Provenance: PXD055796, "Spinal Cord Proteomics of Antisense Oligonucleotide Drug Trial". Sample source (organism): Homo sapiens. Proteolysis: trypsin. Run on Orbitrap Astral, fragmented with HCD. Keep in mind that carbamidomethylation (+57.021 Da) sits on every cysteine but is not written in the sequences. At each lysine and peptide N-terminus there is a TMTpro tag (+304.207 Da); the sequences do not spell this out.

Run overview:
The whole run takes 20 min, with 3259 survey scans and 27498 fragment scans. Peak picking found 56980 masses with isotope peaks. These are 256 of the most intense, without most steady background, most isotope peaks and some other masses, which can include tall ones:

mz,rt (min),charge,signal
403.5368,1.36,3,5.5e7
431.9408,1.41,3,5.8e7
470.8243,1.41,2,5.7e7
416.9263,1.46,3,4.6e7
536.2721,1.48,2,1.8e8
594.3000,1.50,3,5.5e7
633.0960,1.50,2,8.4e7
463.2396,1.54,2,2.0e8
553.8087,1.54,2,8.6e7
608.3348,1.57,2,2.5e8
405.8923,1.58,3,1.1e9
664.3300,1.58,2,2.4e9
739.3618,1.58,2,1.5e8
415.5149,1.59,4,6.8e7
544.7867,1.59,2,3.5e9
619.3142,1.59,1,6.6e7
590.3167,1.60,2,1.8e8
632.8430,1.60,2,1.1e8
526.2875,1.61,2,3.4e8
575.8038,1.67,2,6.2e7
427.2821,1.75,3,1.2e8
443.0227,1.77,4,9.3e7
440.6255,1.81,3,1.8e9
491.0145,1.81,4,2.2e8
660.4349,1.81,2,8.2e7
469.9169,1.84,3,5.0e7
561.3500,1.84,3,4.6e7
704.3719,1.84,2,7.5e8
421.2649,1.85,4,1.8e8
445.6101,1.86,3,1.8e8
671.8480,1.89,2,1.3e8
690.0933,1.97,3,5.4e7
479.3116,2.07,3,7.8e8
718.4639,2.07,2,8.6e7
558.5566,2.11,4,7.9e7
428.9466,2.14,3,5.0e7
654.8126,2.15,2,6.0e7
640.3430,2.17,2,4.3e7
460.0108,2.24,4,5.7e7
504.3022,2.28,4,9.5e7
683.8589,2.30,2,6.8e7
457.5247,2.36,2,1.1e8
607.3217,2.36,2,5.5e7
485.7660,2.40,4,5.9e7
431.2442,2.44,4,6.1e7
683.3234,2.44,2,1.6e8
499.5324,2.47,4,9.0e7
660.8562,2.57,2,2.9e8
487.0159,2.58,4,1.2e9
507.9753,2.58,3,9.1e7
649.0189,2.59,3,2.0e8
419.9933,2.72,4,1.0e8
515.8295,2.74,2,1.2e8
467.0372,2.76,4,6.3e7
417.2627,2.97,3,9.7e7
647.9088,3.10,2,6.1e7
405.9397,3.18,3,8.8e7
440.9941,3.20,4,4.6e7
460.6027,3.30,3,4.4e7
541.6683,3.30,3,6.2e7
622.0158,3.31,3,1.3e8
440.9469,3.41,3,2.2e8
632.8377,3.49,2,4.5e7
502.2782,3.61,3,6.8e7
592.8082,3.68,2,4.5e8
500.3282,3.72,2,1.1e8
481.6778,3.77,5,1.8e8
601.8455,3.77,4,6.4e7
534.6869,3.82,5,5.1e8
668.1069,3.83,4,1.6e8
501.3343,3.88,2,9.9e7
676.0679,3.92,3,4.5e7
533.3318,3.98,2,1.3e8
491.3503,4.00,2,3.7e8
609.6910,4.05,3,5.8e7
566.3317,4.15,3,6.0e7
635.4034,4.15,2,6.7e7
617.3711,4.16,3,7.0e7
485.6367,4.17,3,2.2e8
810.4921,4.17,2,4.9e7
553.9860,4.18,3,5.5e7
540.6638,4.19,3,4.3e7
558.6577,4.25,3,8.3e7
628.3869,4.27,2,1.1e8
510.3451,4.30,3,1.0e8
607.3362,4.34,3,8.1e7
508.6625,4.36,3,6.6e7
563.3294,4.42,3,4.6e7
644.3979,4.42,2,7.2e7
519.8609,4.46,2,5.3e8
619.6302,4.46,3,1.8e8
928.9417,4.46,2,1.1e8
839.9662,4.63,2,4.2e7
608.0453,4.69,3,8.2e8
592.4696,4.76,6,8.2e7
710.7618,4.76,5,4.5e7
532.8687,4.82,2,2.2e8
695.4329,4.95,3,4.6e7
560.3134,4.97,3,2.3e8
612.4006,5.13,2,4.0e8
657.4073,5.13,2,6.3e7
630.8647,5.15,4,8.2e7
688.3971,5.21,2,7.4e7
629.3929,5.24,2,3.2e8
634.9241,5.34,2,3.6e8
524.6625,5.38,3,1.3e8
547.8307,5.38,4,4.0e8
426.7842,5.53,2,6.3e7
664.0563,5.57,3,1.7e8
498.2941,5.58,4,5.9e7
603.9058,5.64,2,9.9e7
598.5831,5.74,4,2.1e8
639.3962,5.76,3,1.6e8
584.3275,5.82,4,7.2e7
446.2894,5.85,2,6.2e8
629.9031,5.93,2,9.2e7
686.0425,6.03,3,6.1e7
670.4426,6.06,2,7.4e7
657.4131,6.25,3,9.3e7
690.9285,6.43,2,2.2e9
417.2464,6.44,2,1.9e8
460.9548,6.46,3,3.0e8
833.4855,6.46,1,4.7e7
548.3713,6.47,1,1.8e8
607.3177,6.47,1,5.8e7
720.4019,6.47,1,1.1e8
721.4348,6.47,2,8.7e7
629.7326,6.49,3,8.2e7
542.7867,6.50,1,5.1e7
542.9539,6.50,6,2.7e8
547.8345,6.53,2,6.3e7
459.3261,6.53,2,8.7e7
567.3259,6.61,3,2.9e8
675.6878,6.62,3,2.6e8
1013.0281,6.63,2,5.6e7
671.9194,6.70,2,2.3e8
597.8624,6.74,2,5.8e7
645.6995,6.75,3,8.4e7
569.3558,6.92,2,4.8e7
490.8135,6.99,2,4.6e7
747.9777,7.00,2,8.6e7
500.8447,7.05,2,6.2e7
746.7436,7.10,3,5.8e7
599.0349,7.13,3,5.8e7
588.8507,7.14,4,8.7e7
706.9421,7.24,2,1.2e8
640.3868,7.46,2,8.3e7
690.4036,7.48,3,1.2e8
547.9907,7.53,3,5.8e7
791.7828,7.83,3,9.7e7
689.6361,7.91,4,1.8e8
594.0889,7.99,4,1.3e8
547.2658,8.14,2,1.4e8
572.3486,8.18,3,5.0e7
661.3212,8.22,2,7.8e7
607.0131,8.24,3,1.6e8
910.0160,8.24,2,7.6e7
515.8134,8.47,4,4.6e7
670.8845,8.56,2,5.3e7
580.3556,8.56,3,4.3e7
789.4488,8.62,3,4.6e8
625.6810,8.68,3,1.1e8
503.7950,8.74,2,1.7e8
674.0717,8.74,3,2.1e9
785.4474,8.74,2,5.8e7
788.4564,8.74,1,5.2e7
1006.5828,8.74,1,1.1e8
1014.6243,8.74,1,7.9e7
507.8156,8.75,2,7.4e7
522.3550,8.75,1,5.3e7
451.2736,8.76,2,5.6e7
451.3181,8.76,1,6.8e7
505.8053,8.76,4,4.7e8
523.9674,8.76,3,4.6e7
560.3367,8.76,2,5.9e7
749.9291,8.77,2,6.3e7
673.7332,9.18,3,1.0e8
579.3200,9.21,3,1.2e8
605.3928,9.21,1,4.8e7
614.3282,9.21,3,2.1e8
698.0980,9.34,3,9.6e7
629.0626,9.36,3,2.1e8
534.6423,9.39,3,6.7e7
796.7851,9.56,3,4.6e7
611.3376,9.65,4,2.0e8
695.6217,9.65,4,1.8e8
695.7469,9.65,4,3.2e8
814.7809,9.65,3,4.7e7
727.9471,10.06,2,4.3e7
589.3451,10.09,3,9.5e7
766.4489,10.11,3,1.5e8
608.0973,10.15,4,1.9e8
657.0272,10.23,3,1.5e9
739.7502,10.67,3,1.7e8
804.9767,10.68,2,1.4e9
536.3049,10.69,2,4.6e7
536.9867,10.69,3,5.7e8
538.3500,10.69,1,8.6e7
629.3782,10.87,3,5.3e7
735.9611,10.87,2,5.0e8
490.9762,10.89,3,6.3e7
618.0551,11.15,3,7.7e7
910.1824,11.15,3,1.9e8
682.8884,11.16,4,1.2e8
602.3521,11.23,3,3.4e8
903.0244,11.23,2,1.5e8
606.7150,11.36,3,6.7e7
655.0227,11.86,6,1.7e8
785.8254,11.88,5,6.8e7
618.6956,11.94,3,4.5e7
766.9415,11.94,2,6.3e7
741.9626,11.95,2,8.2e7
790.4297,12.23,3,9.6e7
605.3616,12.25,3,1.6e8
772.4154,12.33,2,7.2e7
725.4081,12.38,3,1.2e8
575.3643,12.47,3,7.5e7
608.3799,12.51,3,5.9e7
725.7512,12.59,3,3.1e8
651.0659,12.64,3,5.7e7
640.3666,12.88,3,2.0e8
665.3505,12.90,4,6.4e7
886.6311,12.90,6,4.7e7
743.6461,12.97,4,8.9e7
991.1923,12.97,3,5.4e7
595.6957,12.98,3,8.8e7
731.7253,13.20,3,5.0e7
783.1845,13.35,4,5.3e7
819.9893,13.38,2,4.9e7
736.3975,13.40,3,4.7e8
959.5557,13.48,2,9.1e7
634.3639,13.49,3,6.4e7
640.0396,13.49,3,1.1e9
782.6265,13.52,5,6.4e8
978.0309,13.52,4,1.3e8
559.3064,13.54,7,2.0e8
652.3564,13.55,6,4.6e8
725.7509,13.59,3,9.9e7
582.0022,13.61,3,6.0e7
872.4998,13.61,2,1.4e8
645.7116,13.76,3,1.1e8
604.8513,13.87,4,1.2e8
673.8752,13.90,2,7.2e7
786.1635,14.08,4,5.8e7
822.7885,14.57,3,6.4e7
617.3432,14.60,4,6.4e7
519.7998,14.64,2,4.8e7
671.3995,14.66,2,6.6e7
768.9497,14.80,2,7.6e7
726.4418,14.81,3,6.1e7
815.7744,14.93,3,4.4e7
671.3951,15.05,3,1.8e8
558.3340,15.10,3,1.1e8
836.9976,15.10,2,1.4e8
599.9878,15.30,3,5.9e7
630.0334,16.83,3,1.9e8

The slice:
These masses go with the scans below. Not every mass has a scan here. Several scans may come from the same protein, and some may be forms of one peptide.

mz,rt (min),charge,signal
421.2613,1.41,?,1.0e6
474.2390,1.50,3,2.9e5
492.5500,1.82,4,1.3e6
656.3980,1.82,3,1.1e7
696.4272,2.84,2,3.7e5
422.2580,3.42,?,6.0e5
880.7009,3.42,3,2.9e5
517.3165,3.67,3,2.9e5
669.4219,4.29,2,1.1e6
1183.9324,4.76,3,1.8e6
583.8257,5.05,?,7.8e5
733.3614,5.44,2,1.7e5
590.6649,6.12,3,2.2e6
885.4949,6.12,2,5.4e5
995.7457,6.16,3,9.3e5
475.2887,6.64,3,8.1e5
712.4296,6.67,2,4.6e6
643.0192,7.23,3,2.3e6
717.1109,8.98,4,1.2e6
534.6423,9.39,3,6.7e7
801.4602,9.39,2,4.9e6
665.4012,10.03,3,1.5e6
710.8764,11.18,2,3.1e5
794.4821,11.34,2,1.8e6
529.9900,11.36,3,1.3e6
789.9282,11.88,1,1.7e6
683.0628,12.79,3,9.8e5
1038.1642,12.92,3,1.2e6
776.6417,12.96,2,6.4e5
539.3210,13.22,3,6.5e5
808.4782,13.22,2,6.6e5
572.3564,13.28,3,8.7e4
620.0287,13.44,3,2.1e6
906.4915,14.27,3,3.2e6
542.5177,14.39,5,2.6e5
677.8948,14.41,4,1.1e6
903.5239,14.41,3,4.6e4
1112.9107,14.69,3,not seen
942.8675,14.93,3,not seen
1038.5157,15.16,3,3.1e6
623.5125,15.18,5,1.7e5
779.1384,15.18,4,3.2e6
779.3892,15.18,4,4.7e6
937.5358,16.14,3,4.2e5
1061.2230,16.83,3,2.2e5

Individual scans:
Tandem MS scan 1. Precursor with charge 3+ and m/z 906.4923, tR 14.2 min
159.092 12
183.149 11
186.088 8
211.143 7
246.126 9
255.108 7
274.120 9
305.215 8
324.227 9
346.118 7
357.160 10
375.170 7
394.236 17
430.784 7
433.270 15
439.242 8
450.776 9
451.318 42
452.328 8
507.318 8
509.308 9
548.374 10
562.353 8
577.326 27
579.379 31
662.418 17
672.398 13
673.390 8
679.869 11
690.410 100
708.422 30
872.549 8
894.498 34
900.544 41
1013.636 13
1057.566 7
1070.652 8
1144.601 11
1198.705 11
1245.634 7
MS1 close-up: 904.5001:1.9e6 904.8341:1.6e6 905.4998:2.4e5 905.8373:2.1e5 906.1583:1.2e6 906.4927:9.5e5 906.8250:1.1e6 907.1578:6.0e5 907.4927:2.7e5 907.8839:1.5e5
Putative peptide: QGSLPLLGQCLTSYWEQK at M+1
ID confidence: 99%
Alternative assignments: none
Source protein: L-fucose kinase (FCSK, Q8N0W3)
Fragment assignments: 159.092 imm. W, 183.149 int(LP-CO), 186.088 int(GQ), 211.143 int(LP), 246.126 int(CL-CO), 274.120 int(CL), 305.215 tag ion, 324.227 int(LPL), 346.118 int(GQC), 357.160 int(CLT-H2O), 375.170 int(CLT), 433.270 b1, 439.242 y4-NH3 2+, 451.318 y1, 509.308 int(PLLGQ), 562.353 y2-NH3, 577.326 b3, 579.379 y2, 662.418 a4, 672.398 b4-H2O, 673.390 b4-NH3, 679.869 y8 2+, 690.410 b4, 708.422 y3, 872.549 a6, 894.498 y4, 900.544 b6, 1013.636 b7, 1057.566 y5, 1070.652 b8, 1144.601 y6, 1198.705 b9, 1245.634 y7

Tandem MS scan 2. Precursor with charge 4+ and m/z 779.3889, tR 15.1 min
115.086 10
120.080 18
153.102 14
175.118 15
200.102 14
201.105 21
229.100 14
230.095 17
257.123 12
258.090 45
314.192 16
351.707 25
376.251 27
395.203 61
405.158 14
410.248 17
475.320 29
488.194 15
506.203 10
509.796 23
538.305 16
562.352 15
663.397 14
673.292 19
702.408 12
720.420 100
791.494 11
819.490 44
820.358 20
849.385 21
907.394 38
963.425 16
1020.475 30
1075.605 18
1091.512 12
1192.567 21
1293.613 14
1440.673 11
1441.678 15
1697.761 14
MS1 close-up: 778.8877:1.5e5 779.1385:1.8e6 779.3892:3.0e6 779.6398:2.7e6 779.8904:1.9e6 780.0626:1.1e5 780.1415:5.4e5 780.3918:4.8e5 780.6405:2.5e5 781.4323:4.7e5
Putative peptide: AVSTGVQAGIPMPCFTTALSFYDGYR at M+1
ID confidence: 99%
Alternative assignments: none
Source protein: 6-phosphogluconate dehydrogenase, decarboxylating (PGD, P52209)
Fragment assignments: 120.080 imm. F, 175.118 y1, 200.102 int(QA), 201.105 int(PM-CO), 229.100 int(PM), 230.095 int(PC-CO), 257.123 int(QAG), 258.090 int(PC), 376.251 b1, 395.203 y3, 405.158 int(PCF), 475.320 b2, 506.203 int(PCFT), 562.352 b3, 663.397 b4, 673.292 y5, 702.408 b5-H2O, 720.420 b5, 791.494 a6, 819.490 b6, 820.358 y6, 849.385 y14 2+, 907.394 y7, 963.425 y16 2+, 1020.475 y8, 1075.605 b9, 1091.512 y9, 1192.567 y10, 1293.613 y11, 1440.673 y12, 1441.678 y12 13C, 1697.761 y14

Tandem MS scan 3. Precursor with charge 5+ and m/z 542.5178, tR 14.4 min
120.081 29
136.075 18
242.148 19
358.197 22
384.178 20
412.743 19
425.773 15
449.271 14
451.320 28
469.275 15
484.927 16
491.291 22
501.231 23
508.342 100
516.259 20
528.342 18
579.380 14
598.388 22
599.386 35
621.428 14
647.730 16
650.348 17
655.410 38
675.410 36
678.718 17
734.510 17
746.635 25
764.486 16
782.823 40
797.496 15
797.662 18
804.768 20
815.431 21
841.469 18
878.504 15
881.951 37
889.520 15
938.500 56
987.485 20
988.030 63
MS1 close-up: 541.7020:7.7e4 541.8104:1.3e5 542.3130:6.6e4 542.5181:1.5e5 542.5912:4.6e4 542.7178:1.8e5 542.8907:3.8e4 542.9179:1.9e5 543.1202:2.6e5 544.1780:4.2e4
Putative peptide: WLAVDYENVRPDIVLLGK
ID confidence: 99%
Alternative assignments: none
Source protein: Ornithine aminotransferase, mitochondrial (OAT, P04181)
Fragment assignments: 136.075 imm. Y, 451.320 y1, 491.291 b1, 508.342 y2, 621.428 y3, 675.410 b3, 678.718 y15 3+, 734.510 y4, 764.486 y11 2+, 815.431 b11-H2O 2+, 881.951 b12 2+, 889.520 b5, 938.500 b13 2+, 988.030 b14 2+

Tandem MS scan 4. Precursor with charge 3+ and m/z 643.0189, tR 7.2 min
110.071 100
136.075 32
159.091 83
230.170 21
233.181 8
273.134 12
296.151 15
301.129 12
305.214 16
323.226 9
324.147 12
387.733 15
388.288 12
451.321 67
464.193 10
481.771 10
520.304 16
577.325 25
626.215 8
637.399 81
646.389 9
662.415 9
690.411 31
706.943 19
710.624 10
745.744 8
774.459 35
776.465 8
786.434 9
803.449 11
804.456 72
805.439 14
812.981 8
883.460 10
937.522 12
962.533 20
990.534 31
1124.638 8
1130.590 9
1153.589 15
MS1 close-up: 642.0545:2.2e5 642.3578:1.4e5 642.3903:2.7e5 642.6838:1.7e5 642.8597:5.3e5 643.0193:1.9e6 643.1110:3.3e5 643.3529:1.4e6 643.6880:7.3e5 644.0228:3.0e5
Putative peptide: SQGINWYHWK
ID confidence: 99%
Alternative assignments: none
Source protein: Tenascin-R (TNR, Q92752)
Fragment assignments: 110.071 imm. H, 136.075 imm. Y, 159.091 imm. W, 273.134 int(NW-CO), 296.151 int(HW-CO), 301.129 int(NW), 305.214 tag ion, 324.147 int(HW), 387.733 y3 2+, 451.321 y1, 464.193 int(NWY), 520.304 b2, 577.325 b3, 637.399 y2, 662.415 a4, 690.411 b4, 774.459 y3, 804.456 b5, 937.522 y4, 962.533 a6, 990.534 b6, 1153.589 b7

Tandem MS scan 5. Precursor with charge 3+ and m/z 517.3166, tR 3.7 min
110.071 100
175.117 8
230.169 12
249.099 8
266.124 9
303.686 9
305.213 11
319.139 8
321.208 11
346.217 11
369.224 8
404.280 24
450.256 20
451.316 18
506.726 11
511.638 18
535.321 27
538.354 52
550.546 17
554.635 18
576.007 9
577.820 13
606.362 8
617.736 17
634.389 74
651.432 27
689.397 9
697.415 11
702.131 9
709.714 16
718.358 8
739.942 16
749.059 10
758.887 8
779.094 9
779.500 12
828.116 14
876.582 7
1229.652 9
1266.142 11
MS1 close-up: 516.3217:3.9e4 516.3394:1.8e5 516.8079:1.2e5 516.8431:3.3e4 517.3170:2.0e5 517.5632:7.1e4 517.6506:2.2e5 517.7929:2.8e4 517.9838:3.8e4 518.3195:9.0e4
Putative peptide: VMVHQLSK
ID confidence: 99%
Alternative assignments: none
Source protein: Catenin beta-1 (CTNNB1, P35222)
Fragment assignments: 110.071 imm. H, 266.124 int(HQ), 305.213 tag ion, 404.280 b1, 450.256 b5 2+, 451.316 y1, 511.638 parent-NH3 3+, 535.321 b2, 538.354 y2, 634.389 b3, 651.432 y3, 779.500 y4

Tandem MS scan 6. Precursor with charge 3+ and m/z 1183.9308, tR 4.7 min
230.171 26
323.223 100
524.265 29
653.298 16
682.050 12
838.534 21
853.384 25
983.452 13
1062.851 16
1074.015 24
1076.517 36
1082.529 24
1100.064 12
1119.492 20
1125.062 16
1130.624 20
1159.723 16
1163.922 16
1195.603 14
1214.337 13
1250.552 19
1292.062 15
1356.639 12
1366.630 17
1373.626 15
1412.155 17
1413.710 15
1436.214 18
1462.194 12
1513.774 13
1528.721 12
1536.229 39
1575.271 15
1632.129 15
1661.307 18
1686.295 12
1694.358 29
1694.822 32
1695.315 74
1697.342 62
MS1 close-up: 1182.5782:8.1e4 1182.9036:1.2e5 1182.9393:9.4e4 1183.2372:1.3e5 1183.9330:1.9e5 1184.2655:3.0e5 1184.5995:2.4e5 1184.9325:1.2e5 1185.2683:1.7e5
Putative peptide: unassigned

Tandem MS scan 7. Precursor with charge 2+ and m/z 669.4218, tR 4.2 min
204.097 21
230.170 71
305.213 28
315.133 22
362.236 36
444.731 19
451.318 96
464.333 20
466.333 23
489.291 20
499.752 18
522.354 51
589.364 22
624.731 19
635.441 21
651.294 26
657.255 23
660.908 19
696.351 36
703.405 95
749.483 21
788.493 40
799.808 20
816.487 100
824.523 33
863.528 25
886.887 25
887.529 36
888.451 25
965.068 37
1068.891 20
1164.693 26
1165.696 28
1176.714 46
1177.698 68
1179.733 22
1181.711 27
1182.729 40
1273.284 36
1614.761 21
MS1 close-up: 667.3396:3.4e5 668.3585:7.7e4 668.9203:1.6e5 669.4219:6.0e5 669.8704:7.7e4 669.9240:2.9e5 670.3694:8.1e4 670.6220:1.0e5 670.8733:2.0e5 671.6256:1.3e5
Putative peptide: GLNNLAK
ID confidence: 99%
Alternative assignments: none
Source protein: Decorin (DCN, P07585)
Fragment assignments: 305.213 tag ion, 362.236 b1, 451.318 y1, 522.354 y2, 589.364 b3, 635.441 y3, 660.908 parent-NH3 2+, 703.405 b4, 749.483 y4, 788.493 a5, 816.487 b5, 863.528 y5, 887.529 b6

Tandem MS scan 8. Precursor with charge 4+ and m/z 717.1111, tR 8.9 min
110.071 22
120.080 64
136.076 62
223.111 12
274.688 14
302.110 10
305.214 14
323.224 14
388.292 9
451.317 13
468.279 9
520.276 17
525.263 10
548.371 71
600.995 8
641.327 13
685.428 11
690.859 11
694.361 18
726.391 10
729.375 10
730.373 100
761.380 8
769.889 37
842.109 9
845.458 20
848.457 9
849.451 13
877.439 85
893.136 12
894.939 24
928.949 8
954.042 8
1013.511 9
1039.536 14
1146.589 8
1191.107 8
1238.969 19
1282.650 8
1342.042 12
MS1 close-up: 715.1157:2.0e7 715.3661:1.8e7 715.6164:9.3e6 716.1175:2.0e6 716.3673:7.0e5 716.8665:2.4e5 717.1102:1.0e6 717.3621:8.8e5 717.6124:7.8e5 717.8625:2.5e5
Putative peptide: YFDFLSSYSAVNQGHCHPK
ID confidence: 99%
Alternative assignments: none
Source protein: Ornithine aminotransferase, mitochondrial (OAT, P04181)
Fragment assignments: 110.071 imm. H, 120.080 imm. F, 136.076 imm. Y, 274.688 y2 2+, 305.214 tag ion, 451.317 y1, 468.279 b1, 520.276 y6 2+, 548.371 y2, 641.327 y8 2+, 685.428 y3, 690.859 y9 2+, 726.391 y10 2+, 730.373 b3, 761.380 y11-NH3 2+, 769.889 y11 2+, 845.458 y4, 877.439 b4, 894.939 y13 2+, 1039.536 y6, 1146.589 b7-H2O

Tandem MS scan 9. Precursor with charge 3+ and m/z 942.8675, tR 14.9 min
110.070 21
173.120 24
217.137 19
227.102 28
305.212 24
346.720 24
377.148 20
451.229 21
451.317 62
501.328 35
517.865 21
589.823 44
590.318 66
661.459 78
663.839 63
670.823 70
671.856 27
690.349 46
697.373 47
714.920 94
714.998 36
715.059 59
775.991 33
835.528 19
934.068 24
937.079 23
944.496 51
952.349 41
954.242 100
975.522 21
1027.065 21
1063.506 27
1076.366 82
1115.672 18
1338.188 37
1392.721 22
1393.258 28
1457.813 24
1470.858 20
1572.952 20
Putative peptide: VTFN[+0.9840]GLNQM[+15.9949]IVIELGTNPLK
ID confidence: 35%
Alternative assignments: none
Source protein: Decorin (DCN, P07585), if the peptide is right
Fragment assignments: 305.212 tag ion, 451.317 y1, 661.459 y3

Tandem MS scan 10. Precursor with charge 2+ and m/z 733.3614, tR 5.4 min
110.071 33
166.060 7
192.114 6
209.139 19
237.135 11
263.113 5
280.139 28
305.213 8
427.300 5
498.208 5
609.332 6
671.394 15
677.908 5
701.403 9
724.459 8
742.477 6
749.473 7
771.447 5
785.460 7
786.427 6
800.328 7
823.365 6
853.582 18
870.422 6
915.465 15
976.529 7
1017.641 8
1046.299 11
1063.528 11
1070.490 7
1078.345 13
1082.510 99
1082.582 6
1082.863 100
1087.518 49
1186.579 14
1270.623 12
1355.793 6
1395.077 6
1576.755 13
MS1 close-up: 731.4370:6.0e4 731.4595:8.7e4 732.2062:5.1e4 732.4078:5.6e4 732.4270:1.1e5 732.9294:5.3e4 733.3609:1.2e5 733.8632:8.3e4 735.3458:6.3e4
Putative peptide: no peptide assigned

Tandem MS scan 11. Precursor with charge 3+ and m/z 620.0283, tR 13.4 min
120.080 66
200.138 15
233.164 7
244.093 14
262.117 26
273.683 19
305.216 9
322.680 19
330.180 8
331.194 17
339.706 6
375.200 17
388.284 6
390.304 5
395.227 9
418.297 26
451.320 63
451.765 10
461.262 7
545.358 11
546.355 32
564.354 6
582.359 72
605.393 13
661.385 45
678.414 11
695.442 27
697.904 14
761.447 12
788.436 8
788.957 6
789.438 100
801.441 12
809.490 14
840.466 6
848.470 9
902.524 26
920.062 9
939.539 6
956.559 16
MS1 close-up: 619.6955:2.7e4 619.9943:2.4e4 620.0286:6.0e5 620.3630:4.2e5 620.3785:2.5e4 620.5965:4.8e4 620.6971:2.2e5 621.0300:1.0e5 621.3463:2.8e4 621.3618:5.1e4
Putative peptide: LQDQIFNLMK
ID confidence: 99%
Alternative assignments: none
Source protein: Regulator of G-protein signaling 10 (RGS10, O43665)
Fragment assignments: 120.080 imm. F, 244.093 int(QD), 262.117 int(FN), 305.216 tag ion, 375.200 int(IFN), 390.304 a1, 418.297 b1, 451.320 y1, 546.355 b2, 582.359 y2, 661.385 b3, 678.414 y3-NH3, 695.442 y3, 761.447 a4, 789.438 b4, 809.490 y4, 902.524 b5, 956.559 y5

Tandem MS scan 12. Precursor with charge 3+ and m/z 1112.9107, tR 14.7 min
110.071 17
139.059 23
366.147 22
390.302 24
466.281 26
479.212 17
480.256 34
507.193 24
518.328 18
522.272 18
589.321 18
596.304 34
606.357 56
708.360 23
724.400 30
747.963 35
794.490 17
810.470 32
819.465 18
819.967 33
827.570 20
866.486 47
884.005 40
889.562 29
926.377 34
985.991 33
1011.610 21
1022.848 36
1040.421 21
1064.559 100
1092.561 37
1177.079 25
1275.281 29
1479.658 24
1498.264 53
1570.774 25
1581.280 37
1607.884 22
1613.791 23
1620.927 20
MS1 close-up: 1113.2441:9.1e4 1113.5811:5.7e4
Putative peptide: LTGILSHSPSLLNETSENGWTALMYAAR
ID confidence: 60%
Alternative assignments: none
Source protein: NAD-capped RNA hydrolase NUDT12 (NUDT12, Q9BQG2), if the peptide is right
Fragment assignments: 110.071 imm. H, 390.302 a1, 480.256 y4, 810.470 b13-H2O 2+, 819.465 b13 2+, 819.967 b13 2+ 13C, 884.005 b14 2+, 889.562 b6, 1620.927 b13-NH3

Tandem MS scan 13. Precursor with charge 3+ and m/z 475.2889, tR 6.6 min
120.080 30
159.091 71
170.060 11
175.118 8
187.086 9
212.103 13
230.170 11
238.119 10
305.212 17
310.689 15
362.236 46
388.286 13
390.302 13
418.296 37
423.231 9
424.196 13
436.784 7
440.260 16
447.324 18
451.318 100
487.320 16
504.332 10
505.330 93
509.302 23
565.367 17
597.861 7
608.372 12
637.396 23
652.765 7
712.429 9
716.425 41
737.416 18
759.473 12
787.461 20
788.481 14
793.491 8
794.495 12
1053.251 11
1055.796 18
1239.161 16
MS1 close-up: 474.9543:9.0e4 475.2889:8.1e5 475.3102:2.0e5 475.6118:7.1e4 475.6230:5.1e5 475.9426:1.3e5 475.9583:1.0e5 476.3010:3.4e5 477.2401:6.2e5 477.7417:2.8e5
Putative peptide: LSPNAWK
ID confidence: 99%
Alternative assignments: none
Source protein: 2,4-dienoyl-CoA reductase [(3E)-enoyl-CoA-producing], mitochondrial (DECR1, Q16698)
Fragment assignments: 159.091 imm. W, 212.103 int(PN), 305.212 tag ion, 310.689 y2-NH3 2+, 390.302 a1, 418.296 b1, 451.318 y1, 487.320 b2-H2O, 505.330 b2, 637.396 y2, 712.429 parent 2+, 716.425 b4, 787.461 b5

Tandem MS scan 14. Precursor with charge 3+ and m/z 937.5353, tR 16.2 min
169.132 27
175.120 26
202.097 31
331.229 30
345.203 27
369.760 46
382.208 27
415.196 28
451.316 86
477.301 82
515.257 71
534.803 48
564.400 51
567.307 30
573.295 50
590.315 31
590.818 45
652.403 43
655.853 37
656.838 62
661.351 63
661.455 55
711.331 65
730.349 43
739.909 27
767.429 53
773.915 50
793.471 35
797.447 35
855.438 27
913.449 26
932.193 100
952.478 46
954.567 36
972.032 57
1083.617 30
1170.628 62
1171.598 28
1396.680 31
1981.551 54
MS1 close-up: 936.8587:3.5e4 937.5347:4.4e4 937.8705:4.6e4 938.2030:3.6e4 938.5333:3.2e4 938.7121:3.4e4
Putative peptide: VTFN[+0.9840]GLNQMIVIELGTNPLK
ID confidence: 65%
Alternative assignments: none
Source protein: Decorin (DCN, P07585), if the peptide is right
Fragment assignments: 331.229 y3 2+, 451.316 y1, 564.400 y2, 652.403 b3, 661.455 y3, 767.429 b4

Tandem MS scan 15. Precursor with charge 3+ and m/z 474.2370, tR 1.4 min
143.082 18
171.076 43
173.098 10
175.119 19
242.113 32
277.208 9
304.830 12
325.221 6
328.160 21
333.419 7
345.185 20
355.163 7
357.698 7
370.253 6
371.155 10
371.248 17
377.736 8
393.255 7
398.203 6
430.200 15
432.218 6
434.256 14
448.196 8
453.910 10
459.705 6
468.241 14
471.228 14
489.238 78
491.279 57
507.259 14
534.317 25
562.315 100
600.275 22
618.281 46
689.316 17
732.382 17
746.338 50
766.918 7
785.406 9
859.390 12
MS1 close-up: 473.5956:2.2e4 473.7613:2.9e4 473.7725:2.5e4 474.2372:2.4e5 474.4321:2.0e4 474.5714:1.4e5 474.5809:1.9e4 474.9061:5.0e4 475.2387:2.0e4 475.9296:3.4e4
Putative peptide: EGAP[+15.9949]GAEGSP[+15.9949]GR
ID confidence: 75%
Alternative assignments: none
Source protein: Collagen alpha-1(I) chain (COL1A1, P02452), if the peptide is right
Fragment assignments: 143.082 int(P[+15.9949]G-CO), 171.076 int(P[+15.9949]G), 173.098 y3 2+, 175.119 y1, 242.113 int(GAP[+15.9949]), 328.160 y3-NH3, 345.185 y3, 371.155 int(P[+15.9949]GAE), 430.200 y9 2+, 432.218 y4, 434.256 b1, 468.241 parent-H2O 3+, 471.228 y5-H2O, 489.238 y5, 491.279 b2, 534.317 a3, 562.315 b3, 600.275 y6-H2O, 618.281 y6, 689.316 y7, 732.382 b5, 746.338 y8, 785.406 b6-H2O, 859.390 y9

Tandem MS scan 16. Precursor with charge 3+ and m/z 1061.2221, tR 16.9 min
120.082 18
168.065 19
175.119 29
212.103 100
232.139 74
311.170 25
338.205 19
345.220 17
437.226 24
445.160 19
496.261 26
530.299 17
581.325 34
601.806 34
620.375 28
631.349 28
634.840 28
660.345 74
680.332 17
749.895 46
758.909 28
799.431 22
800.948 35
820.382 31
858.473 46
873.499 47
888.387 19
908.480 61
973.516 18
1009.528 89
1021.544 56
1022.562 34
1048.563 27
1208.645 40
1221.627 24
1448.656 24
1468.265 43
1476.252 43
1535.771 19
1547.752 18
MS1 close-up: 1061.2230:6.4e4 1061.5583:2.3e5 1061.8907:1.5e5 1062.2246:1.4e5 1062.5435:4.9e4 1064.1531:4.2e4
Putative peptide: EFVGGNTPNVLTLVDNWYQVTQGIGR
ID confidence: 90%
Alternative assignments: none
Source protein: Apolipoprotein L2 (APOL2, Q9BQE5)
Fragment assignments: 120.082 imm. F, 175.119 y1, 232.139 y2, 311.170 int(PNV), 345.220 y3, 530.299 y5, 581.325 b2, 631.349 y6, 858.473 y8, 908.480 b6, 1009.528 b7, 1021.544 y9, 1535.771 y13

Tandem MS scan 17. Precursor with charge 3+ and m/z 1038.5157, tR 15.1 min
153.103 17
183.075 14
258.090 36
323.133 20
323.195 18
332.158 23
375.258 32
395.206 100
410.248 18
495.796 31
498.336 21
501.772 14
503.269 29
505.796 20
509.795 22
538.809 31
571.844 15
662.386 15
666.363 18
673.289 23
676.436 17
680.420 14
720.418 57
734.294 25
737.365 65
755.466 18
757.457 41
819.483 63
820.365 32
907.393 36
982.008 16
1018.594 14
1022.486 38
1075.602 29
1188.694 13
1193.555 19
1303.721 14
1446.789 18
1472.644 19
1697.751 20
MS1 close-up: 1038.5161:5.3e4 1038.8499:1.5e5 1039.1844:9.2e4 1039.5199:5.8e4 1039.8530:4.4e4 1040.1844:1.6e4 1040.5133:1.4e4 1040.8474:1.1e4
Putative peptide: AVSTGVQAGIPMPCFTTALSFYDGYR
ID confidence: 90%
Alternative assignments: none
Source protein: 6-phosphogluconate dehydrogenase, decarboxylating (PGD, P52209)
Fragment assignments: 395.206 y3, 673.289 y5, 720.418 b5, 734.294 int(PMPCFT), 819.483 b6, 820.365 y6, 907.393 y7, 1018.594 b8, 1075.602 b9, 1188.694 b10, 1697.751 y14

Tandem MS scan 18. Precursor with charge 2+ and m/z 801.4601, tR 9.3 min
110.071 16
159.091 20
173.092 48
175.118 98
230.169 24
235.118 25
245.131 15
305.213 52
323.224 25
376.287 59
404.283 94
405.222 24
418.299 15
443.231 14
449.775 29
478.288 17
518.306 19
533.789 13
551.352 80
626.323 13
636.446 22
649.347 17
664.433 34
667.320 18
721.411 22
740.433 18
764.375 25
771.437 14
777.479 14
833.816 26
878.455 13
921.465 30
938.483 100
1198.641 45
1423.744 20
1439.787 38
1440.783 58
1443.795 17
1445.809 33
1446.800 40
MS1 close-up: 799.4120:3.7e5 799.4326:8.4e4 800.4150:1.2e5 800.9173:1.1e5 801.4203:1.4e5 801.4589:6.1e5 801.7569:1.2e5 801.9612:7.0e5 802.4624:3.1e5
Putative peptide: VFIPHGLIMDR
ID confidence: 99%
Alternative assignments: none
Source protein: Hypoxanthine-guanine phosphoribosyltransferase (HPRT1, P00492)
Fragment assignments: 110.071 imm. H, 175.118 y1, 235.118 int(PH), 245.131 int(IM), 305.213 tag ion, 376.287 a1, 404.283 b1, 405.222 int(IPHG), 449.775 b5 2+, 478.288 b6 2+, 518.306 int(PHGLI), 551.352 b2, 636.446 a3, 649.347 int(PHGLIM), 664.433 b3, 921.465 y8-NH3, 938.483 y8, 1198.641 y10

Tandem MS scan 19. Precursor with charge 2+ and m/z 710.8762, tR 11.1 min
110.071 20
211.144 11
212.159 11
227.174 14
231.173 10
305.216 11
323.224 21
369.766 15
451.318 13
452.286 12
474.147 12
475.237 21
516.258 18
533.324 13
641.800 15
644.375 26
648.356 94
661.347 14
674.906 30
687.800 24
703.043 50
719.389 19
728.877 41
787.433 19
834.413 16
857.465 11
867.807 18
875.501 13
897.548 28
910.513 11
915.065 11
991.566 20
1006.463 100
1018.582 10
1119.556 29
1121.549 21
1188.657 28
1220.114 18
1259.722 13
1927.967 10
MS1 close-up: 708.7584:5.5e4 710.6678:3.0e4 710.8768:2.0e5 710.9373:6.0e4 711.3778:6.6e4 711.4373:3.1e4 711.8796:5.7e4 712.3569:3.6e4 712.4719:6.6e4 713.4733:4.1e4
Putative peptide: EVDADGDLIAV
ID confidence: 99%
Alternative assignments: none
Source protein: Gasdermin-E (GSDME, O60443)
Fragment assignments: 305.216 tag ion, 533.324 b2, 648.356 b3, 719.389 b4, 834.413 b5, 1006.463 b7, 1119.556 b8

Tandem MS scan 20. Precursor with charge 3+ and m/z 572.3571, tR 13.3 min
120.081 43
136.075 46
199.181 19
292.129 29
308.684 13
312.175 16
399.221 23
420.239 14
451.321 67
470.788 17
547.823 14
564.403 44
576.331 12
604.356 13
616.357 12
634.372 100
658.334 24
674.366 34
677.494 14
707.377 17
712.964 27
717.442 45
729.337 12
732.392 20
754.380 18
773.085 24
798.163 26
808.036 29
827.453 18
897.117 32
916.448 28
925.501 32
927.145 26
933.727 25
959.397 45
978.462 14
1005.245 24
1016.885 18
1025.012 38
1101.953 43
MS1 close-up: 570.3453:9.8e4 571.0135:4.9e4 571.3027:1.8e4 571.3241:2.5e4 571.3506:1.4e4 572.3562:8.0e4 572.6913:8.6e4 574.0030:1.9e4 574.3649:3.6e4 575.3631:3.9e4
Putative peptide: DTIYQILLK
ID confidence: 99%
Alternative assignments: none
Source protein: E3 ubiquitin/ISG15 ligase TRIM25 (TRIM25, Q14258)
Fragment assignments: 136.075 imm. Y, 420.239 b1, 451.321 y1, 564.403 y2, 616.357 b3-H2O, 634.372 b3, 677.494 y3, 925.501 b5

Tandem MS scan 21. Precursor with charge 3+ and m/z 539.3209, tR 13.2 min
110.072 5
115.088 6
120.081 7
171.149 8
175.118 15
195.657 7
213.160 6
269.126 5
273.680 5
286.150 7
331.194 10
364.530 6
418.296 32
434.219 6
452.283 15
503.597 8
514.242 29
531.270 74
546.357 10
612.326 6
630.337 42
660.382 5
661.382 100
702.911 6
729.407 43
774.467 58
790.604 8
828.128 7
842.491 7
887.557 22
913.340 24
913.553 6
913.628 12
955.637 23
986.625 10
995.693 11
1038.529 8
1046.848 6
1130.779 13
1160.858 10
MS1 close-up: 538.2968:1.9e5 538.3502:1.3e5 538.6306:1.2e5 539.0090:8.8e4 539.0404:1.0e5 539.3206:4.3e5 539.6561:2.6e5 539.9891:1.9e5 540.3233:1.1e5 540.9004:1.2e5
Putative peptide: LQDLLVVPMQR
ID confidence: 99%
Alternative assignments: none
Source protein: Guanine nucleotide exchange factor VAV2 (VAV2, P52735)
Fragment assignments: 175.118 y1, 213.160 int(LV), 286.150 y2-NH3, 418.296 b1, 434.219 y3, 514.242 y4-NH3, 531.270 y4, 546.357 b2, 630.337 y5, 661.382 b3, 729.407 y6, 774.467 b4, 842.491 y7, 887.557 b5, 986.625 b6

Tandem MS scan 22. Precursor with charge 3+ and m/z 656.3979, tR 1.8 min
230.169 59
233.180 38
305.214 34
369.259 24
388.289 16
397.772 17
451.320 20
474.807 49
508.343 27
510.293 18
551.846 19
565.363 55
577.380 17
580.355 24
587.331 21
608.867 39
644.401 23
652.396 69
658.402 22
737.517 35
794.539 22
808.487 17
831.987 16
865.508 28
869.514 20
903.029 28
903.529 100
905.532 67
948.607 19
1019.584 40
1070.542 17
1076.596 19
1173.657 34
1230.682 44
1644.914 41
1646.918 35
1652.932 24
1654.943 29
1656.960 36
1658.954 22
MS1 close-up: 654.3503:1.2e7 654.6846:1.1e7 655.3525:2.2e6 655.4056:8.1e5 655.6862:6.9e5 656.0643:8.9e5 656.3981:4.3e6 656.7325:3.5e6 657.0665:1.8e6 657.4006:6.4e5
Putative peptide: KGPGPGGGVSGGK
ID confidence: 99%
Alternative assignments: none
Source protein: Arf-GAP domain and FG repeat-containing protein 2 (AGFG2, O95081)
Fragment assignments: 305.214 tag ion, 369.259 b1 2+, 397.772 b2 2+, 451.320 y1, 474.807 b4 2+, 508.343 y2, 510.293 y9 2+, 551.846 b6 2+, 565.363 y3, 580.355 b7 2+, 587.331 y11 2+, 608.867 b8 2+, 652.396 y4, 658.402 b9 2+, 737.517 b1, 794.539 b2, 808.487 y6, 865.508 y7, 948.607 b4, 1019.584 y9, 1076.596 y10, 1173.657 y11, 1230.682 y12

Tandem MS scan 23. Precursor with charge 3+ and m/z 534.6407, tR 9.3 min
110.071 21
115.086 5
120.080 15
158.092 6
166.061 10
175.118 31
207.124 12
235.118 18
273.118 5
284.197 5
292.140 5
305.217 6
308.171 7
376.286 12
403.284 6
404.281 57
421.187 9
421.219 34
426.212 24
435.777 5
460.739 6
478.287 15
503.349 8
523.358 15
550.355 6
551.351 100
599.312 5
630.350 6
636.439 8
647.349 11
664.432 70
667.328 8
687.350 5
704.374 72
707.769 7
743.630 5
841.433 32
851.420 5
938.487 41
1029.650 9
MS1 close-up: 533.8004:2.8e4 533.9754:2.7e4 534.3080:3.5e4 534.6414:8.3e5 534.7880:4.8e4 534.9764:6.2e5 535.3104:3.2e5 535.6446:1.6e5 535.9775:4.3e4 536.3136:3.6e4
Same neutral mass as scan 18, in a different charge state and at about the same time. Shared peaks include scan 18's b1, b2, b3, b6 2+, y1 and y8.
Putative peptide: VFIPHGLIMDR
ID confidence: 99%
Alternative assignments: none
Source protein: Hypoxanthine-guanine phosphoribosyltransferase (HPRT1, P00492)
Fragment assignments: 110.071 imm. H, 120.080 imm. F, 158.092 y1-NH3, 175.118 y1, 207.124 int(PH-CO), 235.118 int(PH), 273.118 y2-NH3, 284.197 int(GLI), 292.140 int(PHG), 308.171 int(HGL), 376.286 a1, 404.281 b1, 421.187 y3, 421.219 y7 2+, 460.739 y8-H2O 2+, 478.287 b6 2+, 523.358 a2, 551.351 b2, 636.439 a3, 647.349 y5, 664.432 b3, 687.350 y6-NH3, 704.374 y6, 841.433 y7, 938.487 y8

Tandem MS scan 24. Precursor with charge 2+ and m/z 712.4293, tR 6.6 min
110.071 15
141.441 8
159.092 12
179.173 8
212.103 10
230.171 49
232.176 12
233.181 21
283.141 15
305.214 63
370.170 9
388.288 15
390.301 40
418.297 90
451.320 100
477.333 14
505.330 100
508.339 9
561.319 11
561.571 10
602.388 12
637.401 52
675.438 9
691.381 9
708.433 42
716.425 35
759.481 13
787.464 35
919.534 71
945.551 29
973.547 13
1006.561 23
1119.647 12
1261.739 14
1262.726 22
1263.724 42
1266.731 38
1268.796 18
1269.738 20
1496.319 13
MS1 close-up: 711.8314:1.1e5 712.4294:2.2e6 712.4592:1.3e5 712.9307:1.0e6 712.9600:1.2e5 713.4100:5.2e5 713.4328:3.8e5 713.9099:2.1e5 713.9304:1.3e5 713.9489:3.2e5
The same neutral mass as scan 13, in a different charge state and at about the same time. The peaks in common include that scan's b1, b2, b4, b5, y1 and y2.
Putative peptide: LSPNAWK
ID confidence: 99%
Alternative assignments: none
Source protein: 2,4-dienoyl-CoA reductase [(3E)-enoyl-CoA-producing], mitochondrial (DECR1, Q16698)
Fragment assignments: 159.092 imm. W, 212.103 int(PN), 283.141 int(PNA), 305.214 tag ion, 370.170 int(SPNA), 390.301 a1, 418.297 b1, 451.320 y1, 477.333 a2, 505.330 b2, 602.388 b3, 637.401 y2, 708.433 y3, 716.425 b4, 787.464 b5, 919.534 y5, 945.551 a6, 973.547 b6, 1006.561 y6

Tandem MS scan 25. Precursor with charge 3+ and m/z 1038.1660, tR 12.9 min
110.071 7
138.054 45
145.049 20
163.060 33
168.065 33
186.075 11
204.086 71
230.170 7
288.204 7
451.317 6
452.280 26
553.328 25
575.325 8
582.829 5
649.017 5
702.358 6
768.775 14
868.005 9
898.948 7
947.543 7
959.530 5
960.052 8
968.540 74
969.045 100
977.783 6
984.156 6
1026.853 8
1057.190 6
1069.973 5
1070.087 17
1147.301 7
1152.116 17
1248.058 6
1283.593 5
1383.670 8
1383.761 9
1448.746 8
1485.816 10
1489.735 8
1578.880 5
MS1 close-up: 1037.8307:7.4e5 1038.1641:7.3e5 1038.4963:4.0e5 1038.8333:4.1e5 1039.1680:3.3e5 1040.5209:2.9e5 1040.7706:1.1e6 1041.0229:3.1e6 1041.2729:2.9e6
Putative peptide: FTPPVVN[+1378.4757]VTWLR at M+1
ID confidence: 90%
Alternative assignments: none
Source protein: HLA class II histocompatibility antigen, DR alpha chain (HLA-DRA, P01903)
Fragment assignments: 138.054 HexNAc fragment, 168.065 HexNAc-2H2O, 186.075 HexNAc-H2O, 204.086 HexNAc, 288.204 y2, 452.280 b1, 553.328 b2, 575.325 y4, 968.540 Y1 2+, 969.045 Y1 2+ 13C, 1070.087 Y2 2+

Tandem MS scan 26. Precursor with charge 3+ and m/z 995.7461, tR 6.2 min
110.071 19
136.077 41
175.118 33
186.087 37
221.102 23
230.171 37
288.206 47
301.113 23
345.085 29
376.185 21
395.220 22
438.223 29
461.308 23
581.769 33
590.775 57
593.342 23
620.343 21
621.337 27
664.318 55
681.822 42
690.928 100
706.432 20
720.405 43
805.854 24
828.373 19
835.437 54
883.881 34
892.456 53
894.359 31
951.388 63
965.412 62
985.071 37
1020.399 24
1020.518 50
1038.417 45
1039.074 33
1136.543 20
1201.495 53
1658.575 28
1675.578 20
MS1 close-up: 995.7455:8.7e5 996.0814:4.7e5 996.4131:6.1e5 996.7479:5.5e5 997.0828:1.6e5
Putative peptide: GVCVDGQCICDSEYSGDDCSELR
ID confidence: 99%
Alternative assignments: none
Source protein: Tenascin-R (TNR, Q92752)
Fragment assignments: 136.077 imm. Y, 175.118 y1, 186.087 int(GQ), 288.206 y2, 301.113 int(DGQ), 461.308 b2, 593.342 a3, 621.337 b3, 664.318 y5, 720.405 b4, 835.437 b5, 892.456 b6, 894.359 y7, 951.388 y8, 1020.399 y9-H2O, 1020.518 b7, 1038.417 y9, 1201.495 y10, 1675.578 y14-NH3

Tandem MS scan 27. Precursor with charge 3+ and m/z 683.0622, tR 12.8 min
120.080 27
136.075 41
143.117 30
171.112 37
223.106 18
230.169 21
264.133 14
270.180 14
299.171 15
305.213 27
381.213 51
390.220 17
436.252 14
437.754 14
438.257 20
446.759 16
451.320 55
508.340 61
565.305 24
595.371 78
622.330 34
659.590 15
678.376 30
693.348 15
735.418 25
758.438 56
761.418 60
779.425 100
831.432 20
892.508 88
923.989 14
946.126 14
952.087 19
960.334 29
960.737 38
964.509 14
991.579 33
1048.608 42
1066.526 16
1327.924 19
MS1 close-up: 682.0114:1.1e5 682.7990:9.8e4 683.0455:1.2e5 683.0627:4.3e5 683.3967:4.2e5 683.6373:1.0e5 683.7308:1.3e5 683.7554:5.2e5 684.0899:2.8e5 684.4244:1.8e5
Putative peptide: MELTLVGLQYSGK
ID confidence: 99%
Alternative assignments: none
Source protein: ADP-ribosylation factor-like protein 8A (ARL8A, Q96BM9) (or a close relative)
Fragment assignments: 136.075 imm. Y, 143.117 int(GL-CO), 171.112 int(GL), 270.180 int(LVG), 299.171 int(GLQ), 305.213 tag ion, 436.252 b1, 451.320 y1, 508.340 y2, 565.305 b2, 595.371 y3, 678.376 b3, 758.438 y4, 761.418 b4-H2O, 779.425 b4, 892.508 b5, 991.579 b6, 1048.608 b7

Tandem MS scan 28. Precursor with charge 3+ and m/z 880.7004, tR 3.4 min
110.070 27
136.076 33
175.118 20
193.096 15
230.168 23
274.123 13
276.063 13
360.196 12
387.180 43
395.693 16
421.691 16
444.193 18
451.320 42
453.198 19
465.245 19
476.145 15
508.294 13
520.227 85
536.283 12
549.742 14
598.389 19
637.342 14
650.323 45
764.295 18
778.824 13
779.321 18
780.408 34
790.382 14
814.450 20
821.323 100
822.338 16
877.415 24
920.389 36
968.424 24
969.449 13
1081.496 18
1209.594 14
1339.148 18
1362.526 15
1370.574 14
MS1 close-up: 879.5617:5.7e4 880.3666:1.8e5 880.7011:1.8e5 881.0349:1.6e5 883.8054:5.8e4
Putative peptide: CANGTCLCEEGYVGEDCGQR at M+1
ID confidence: 99%
Alternative assignments: none
Source protein: Tenascin-R (TNR, Q92752)
Fragment assignments: 136.076 imm. Y, 175.118 y1, 274.123 int(CL), 276.063 int(DC), 360.196 y3, 465.245 b1, 476.145 int(CEEG), 508.294 a2, 520.227 y4, 536.283 b2, 650.323 b3, 764.295 y6, 790.382 b5-H2O, 821.323 y7, 920.389 y8, 968.424 b6, 1081.496 b7, 1370.574 b9

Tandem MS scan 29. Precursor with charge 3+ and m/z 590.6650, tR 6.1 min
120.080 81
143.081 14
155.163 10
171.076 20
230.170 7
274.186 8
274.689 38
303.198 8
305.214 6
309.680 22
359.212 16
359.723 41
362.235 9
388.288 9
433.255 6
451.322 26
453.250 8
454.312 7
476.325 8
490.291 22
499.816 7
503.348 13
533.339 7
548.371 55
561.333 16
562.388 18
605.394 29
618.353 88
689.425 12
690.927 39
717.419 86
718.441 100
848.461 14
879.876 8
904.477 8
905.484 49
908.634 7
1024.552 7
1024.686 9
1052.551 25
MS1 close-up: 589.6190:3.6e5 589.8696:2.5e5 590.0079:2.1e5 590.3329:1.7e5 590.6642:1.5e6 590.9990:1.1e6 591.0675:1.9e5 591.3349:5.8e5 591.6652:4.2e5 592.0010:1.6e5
Putative peptide: GQAGVMGFP[+15.9949]GPK
ID confidence: 99%
Alternative assignments: none
Source protein: Collagen alpha-1(I) chain (COL1A1, P02452)
Fragment assignments: 120.080 imm. F, 143.081 int(P[+15.9949]G-CO), 171.076 int(P[+15.9949]G), 274.689 y2 2+, 303.198 y3 2+, 305.214 tag ion, 359.723 y4 2+, 362.235 b1, 433.255 y5 2+, 451.322 y1, 453.250 y6-NH3 2+, 490.291 b2, 533.339 a3, 548.371 y2, 561.333 b3, 605.394 y3, 618.353 b4, 689.425 a5, 717.419 b5, 718.441 y4, 848.461 b6, 905.484 b7, 1024.552 a8, 1052.551 b8

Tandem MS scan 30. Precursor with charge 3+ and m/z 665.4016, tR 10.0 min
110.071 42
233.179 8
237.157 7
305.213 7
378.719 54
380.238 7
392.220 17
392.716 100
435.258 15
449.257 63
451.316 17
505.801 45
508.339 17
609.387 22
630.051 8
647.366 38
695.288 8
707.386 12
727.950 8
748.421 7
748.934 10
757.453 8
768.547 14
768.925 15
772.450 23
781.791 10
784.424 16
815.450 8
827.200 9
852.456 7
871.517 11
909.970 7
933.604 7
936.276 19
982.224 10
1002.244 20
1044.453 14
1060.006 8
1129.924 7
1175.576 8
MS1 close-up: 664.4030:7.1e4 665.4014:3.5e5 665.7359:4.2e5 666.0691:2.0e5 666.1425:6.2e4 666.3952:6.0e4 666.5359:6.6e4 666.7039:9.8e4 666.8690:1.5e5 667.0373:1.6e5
Putative peptide: LNDHLLLVYTGK
ID confidence: 99%
Alternative assignments: none
Source protein: L-fucose kinase (FCSK, Q8N0W3)
Fragment assignments: 110.071 imm. H, 305.213 tag ion, 392.716 b4 2+, 449.257 b5 2+, 451.316 y1, 505.801 b6 2+, 508.339 y2, 609.387 y3, 647.366 b3, 772.450 y4, 784.424 b4, 871.517 y5

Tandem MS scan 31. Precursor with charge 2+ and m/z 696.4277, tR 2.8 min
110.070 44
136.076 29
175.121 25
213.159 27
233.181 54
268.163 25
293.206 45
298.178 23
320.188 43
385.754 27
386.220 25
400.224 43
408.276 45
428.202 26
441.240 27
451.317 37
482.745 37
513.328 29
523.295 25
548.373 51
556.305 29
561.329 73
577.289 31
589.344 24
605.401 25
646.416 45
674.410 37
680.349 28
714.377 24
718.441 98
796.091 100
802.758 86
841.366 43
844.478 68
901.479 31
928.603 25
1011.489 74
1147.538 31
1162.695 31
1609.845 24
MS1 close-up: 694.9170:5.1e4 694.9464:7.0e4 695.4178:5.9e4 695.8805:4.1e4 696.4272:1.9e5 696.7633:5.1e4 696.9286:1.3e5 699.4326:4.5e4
Putative peptide: GAAGLP[+15.9949]GPK
ID confidence: 90%
Alternative assignments: none
Source protein: Collagen alpha-1(I) chain (COL1A1, P02452)
Fragment assignments: 451.317 y1, 548.373 y2, 561.329 b4, 605.401 y3, 646.416 a5, 674.410 b5, 718.441 y4, 844.478 b7

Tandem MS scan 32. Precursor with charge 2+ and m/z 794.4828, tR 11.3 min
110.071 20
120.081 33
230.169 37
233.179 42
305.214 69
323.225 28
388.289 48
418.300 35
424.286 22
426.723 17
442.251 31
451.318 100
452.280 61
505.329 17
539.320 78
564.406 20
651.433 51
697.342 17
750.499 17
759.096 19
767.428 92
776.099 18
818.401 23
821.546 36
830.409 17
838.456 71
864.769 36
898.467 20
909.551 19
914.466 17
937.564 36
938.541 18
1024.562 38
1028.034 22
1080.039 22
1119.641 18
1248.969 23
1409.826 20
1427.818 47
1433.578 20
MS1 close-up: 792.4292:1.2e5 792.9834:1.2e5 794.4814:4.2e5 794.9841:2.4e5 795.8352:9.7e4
Putative peptide: FSLDAVSLK
ID confidence: 99%
Alternative assignments: none
Source protein: Cytoplasmic dynein 1 light intermediate chain 1 (DYNC1LI1, Q9Y6G9)
Fragment assignments: 120.081 imm. F, 305.214 tag ion, 424.286 a1, 451.318 y1, 452.280 b1, 539.320 b2, 564.406 y2, 651.433 y3, 750.499 y4, 767.428 b4, 821.546 y5, 838.456 b5, 1024.562 b7, 1119.641 b8-H2O

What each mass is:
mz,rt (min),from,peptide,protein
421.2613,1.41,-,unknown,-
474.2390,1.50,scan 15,EGAP[+15.9949]GAEGSP[+15.9949]GR (uncertain),"COL1A1, if the peptide is right"
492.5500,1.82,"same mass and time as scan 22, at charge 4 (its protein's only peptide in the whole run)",KGPGPGGGVSGGK,AGFG2 (rests on one peptide)
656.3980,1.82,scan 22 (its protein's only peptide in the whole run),KGPGPGGGVSGGK,AGFG2 (rests on one peptide)
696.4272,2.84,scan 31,GAAGLP[+15.9949]GPK,COL1A1
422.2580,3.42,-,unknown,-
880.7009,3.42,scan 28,CANGTCLCEEGYVGEDCGQR at M+1,TNR
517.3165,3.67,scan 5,VMVHQLSK,CTNNB1
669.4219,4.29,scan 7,GLNNLAK,DCN
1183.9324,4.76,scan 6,unknown,-
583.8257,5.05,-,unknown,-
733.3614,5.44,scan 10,unknown,-
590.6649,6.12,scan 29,GQAGVMGFP[+15.9949]GPK,COL1A1
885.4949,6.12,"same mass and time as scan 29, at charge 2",GQAGVMGFP[+15.9949]GPK,COL1A1
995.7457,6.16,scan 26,GVCVDGQCICDSEYSGDDCSELR,TNR
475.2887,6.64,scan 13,LSPNAWK,DECR1
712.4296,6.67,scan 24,LSPNAWK,DECR1
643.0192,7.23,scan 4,SQGINWYHWK,TNR
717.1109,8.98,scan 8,YFDFLSSYSAVNQGHCHPK,OAT
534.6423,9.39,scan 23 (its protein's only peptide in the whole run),VFIPHGLIMDR,HPRT1 (rests on one peptide)
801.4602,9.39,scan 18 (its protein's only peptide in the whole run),VFIPHGLIMDR,HPRT1 (rests on one peptide)
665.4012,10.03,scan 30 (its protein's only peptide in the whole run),LNDHLLLVYTGK,FCSK (rests on one peptide)
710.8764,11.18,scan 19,EVDADGDLIAV,GSDME
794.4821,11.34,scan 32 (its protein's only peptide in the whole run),FSLDAVSLK,DYNC1LI1 (rests on one peptide)
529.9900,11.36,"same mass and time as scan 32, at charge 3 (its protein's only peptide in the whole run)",FSLDAVSLK,DYNC1LI1 (rests on one peptide)
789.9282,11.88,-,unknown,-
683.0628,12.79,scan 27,MELTLVGLQYSGK,ARL8A (or a close relative)
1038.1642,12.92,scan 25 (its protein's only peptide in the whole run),FTPPVVN[+1378.4757]VTWLR at M+1,HLA-DRA (rests on one peptide)
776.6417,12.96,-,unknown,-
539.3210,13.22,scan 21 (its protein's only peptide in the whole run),LQDLLVVPMQR,VAV2 (rests on one peptide)
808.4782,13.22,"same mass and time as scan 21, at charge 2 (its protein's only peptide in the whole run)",LQDLLVVPMQR,VAV2 (rests on one peptide)
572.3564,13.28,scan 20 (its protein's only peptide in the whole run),DTIYQILLK,TRIM25 (rests on one peptide)
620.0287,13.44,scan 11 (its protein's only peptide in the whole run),LQDQIFNLMK,RGS10 (rests on one peptide)
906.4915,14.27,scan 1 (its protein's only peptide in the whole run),QGSLPLLGQCLTSYWEQK at M+1,FCSK (rests on one peptide)
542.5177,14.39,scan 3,WLAVDYENVRPDIVLLGK,OAT
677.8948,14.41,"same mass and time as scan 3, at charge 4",WLAVDYENVRPDIVLLGK,OAT
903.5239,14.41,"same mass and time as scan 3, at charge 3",WLAVDYENVRPDIVLLGK,OAT
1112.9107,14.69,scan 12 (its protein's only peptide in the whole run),LTGILSHSPSLLNETSENGWTALMYAAR (uncertain),"NUDT12, if the peptide is right (rests on one peptide)"
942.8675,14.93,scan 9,VTFN[+0.9840]GLNQM[+15.9949]IVIELGTNPLK (only a guess),"DCN, if the peptide is right"
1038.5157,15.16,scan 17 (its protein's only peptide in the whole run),AVSTGVQAGIPMPCFTTALSFYDGYR,PGD (rests on one peptide)
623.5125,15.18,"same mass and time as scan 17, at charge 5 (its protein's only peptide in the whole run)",AVSTGVQAGIPMPCFTTALSFYDGYR,PGD (rests on one peptide)
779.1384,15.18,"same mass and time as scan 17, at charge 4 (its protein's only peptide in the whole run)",AVSTGVQAGIPMPCFTTALSFYDGYR,PGD (rests on one peptide)
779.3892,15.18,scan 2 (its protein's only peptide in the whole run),AVSTGVQAGIPMPCFTTALSFYDGYR at M+1,PGD (rests on one peptide)
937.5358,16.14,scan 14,VTFN[+0.9840]GLNQMIVIELGTNPLK (uncertain),"DCN, if the peptide is right"
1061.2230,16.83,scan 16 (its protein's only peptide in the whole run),EFVGGNTPNVLTLVDNWYQVTQGIGR,APOL2 (rests on one peptide)

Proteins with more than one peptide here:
- Scans 1 and 30: 2 peptides of L-fucose kinase (FCSK, Q8N0W3). These scans cover residues 923-934 and 976-993 of its 1084 residues.
- Scans 3 and 8: 2 peptides of Ornithine aminotransferase, mitochondrial (OAT, P04181). These scans cover residues 78-96 and 275-292 of its 439 residues.
- Scans 4, 26 and 28: 3 peptides of Tenascin-R (TNR, Q92752). These scans cover residues 212-234, 276-295 and 1318-1327 of its 1358 residues.
- Scans 29 and 31: 2 peptides of Collagen alpha-1(I) chain (COL1A1, P02452). These scans cover residues 575-586 and 734-742 of its 1464 residues. Scan 15 may belong here too.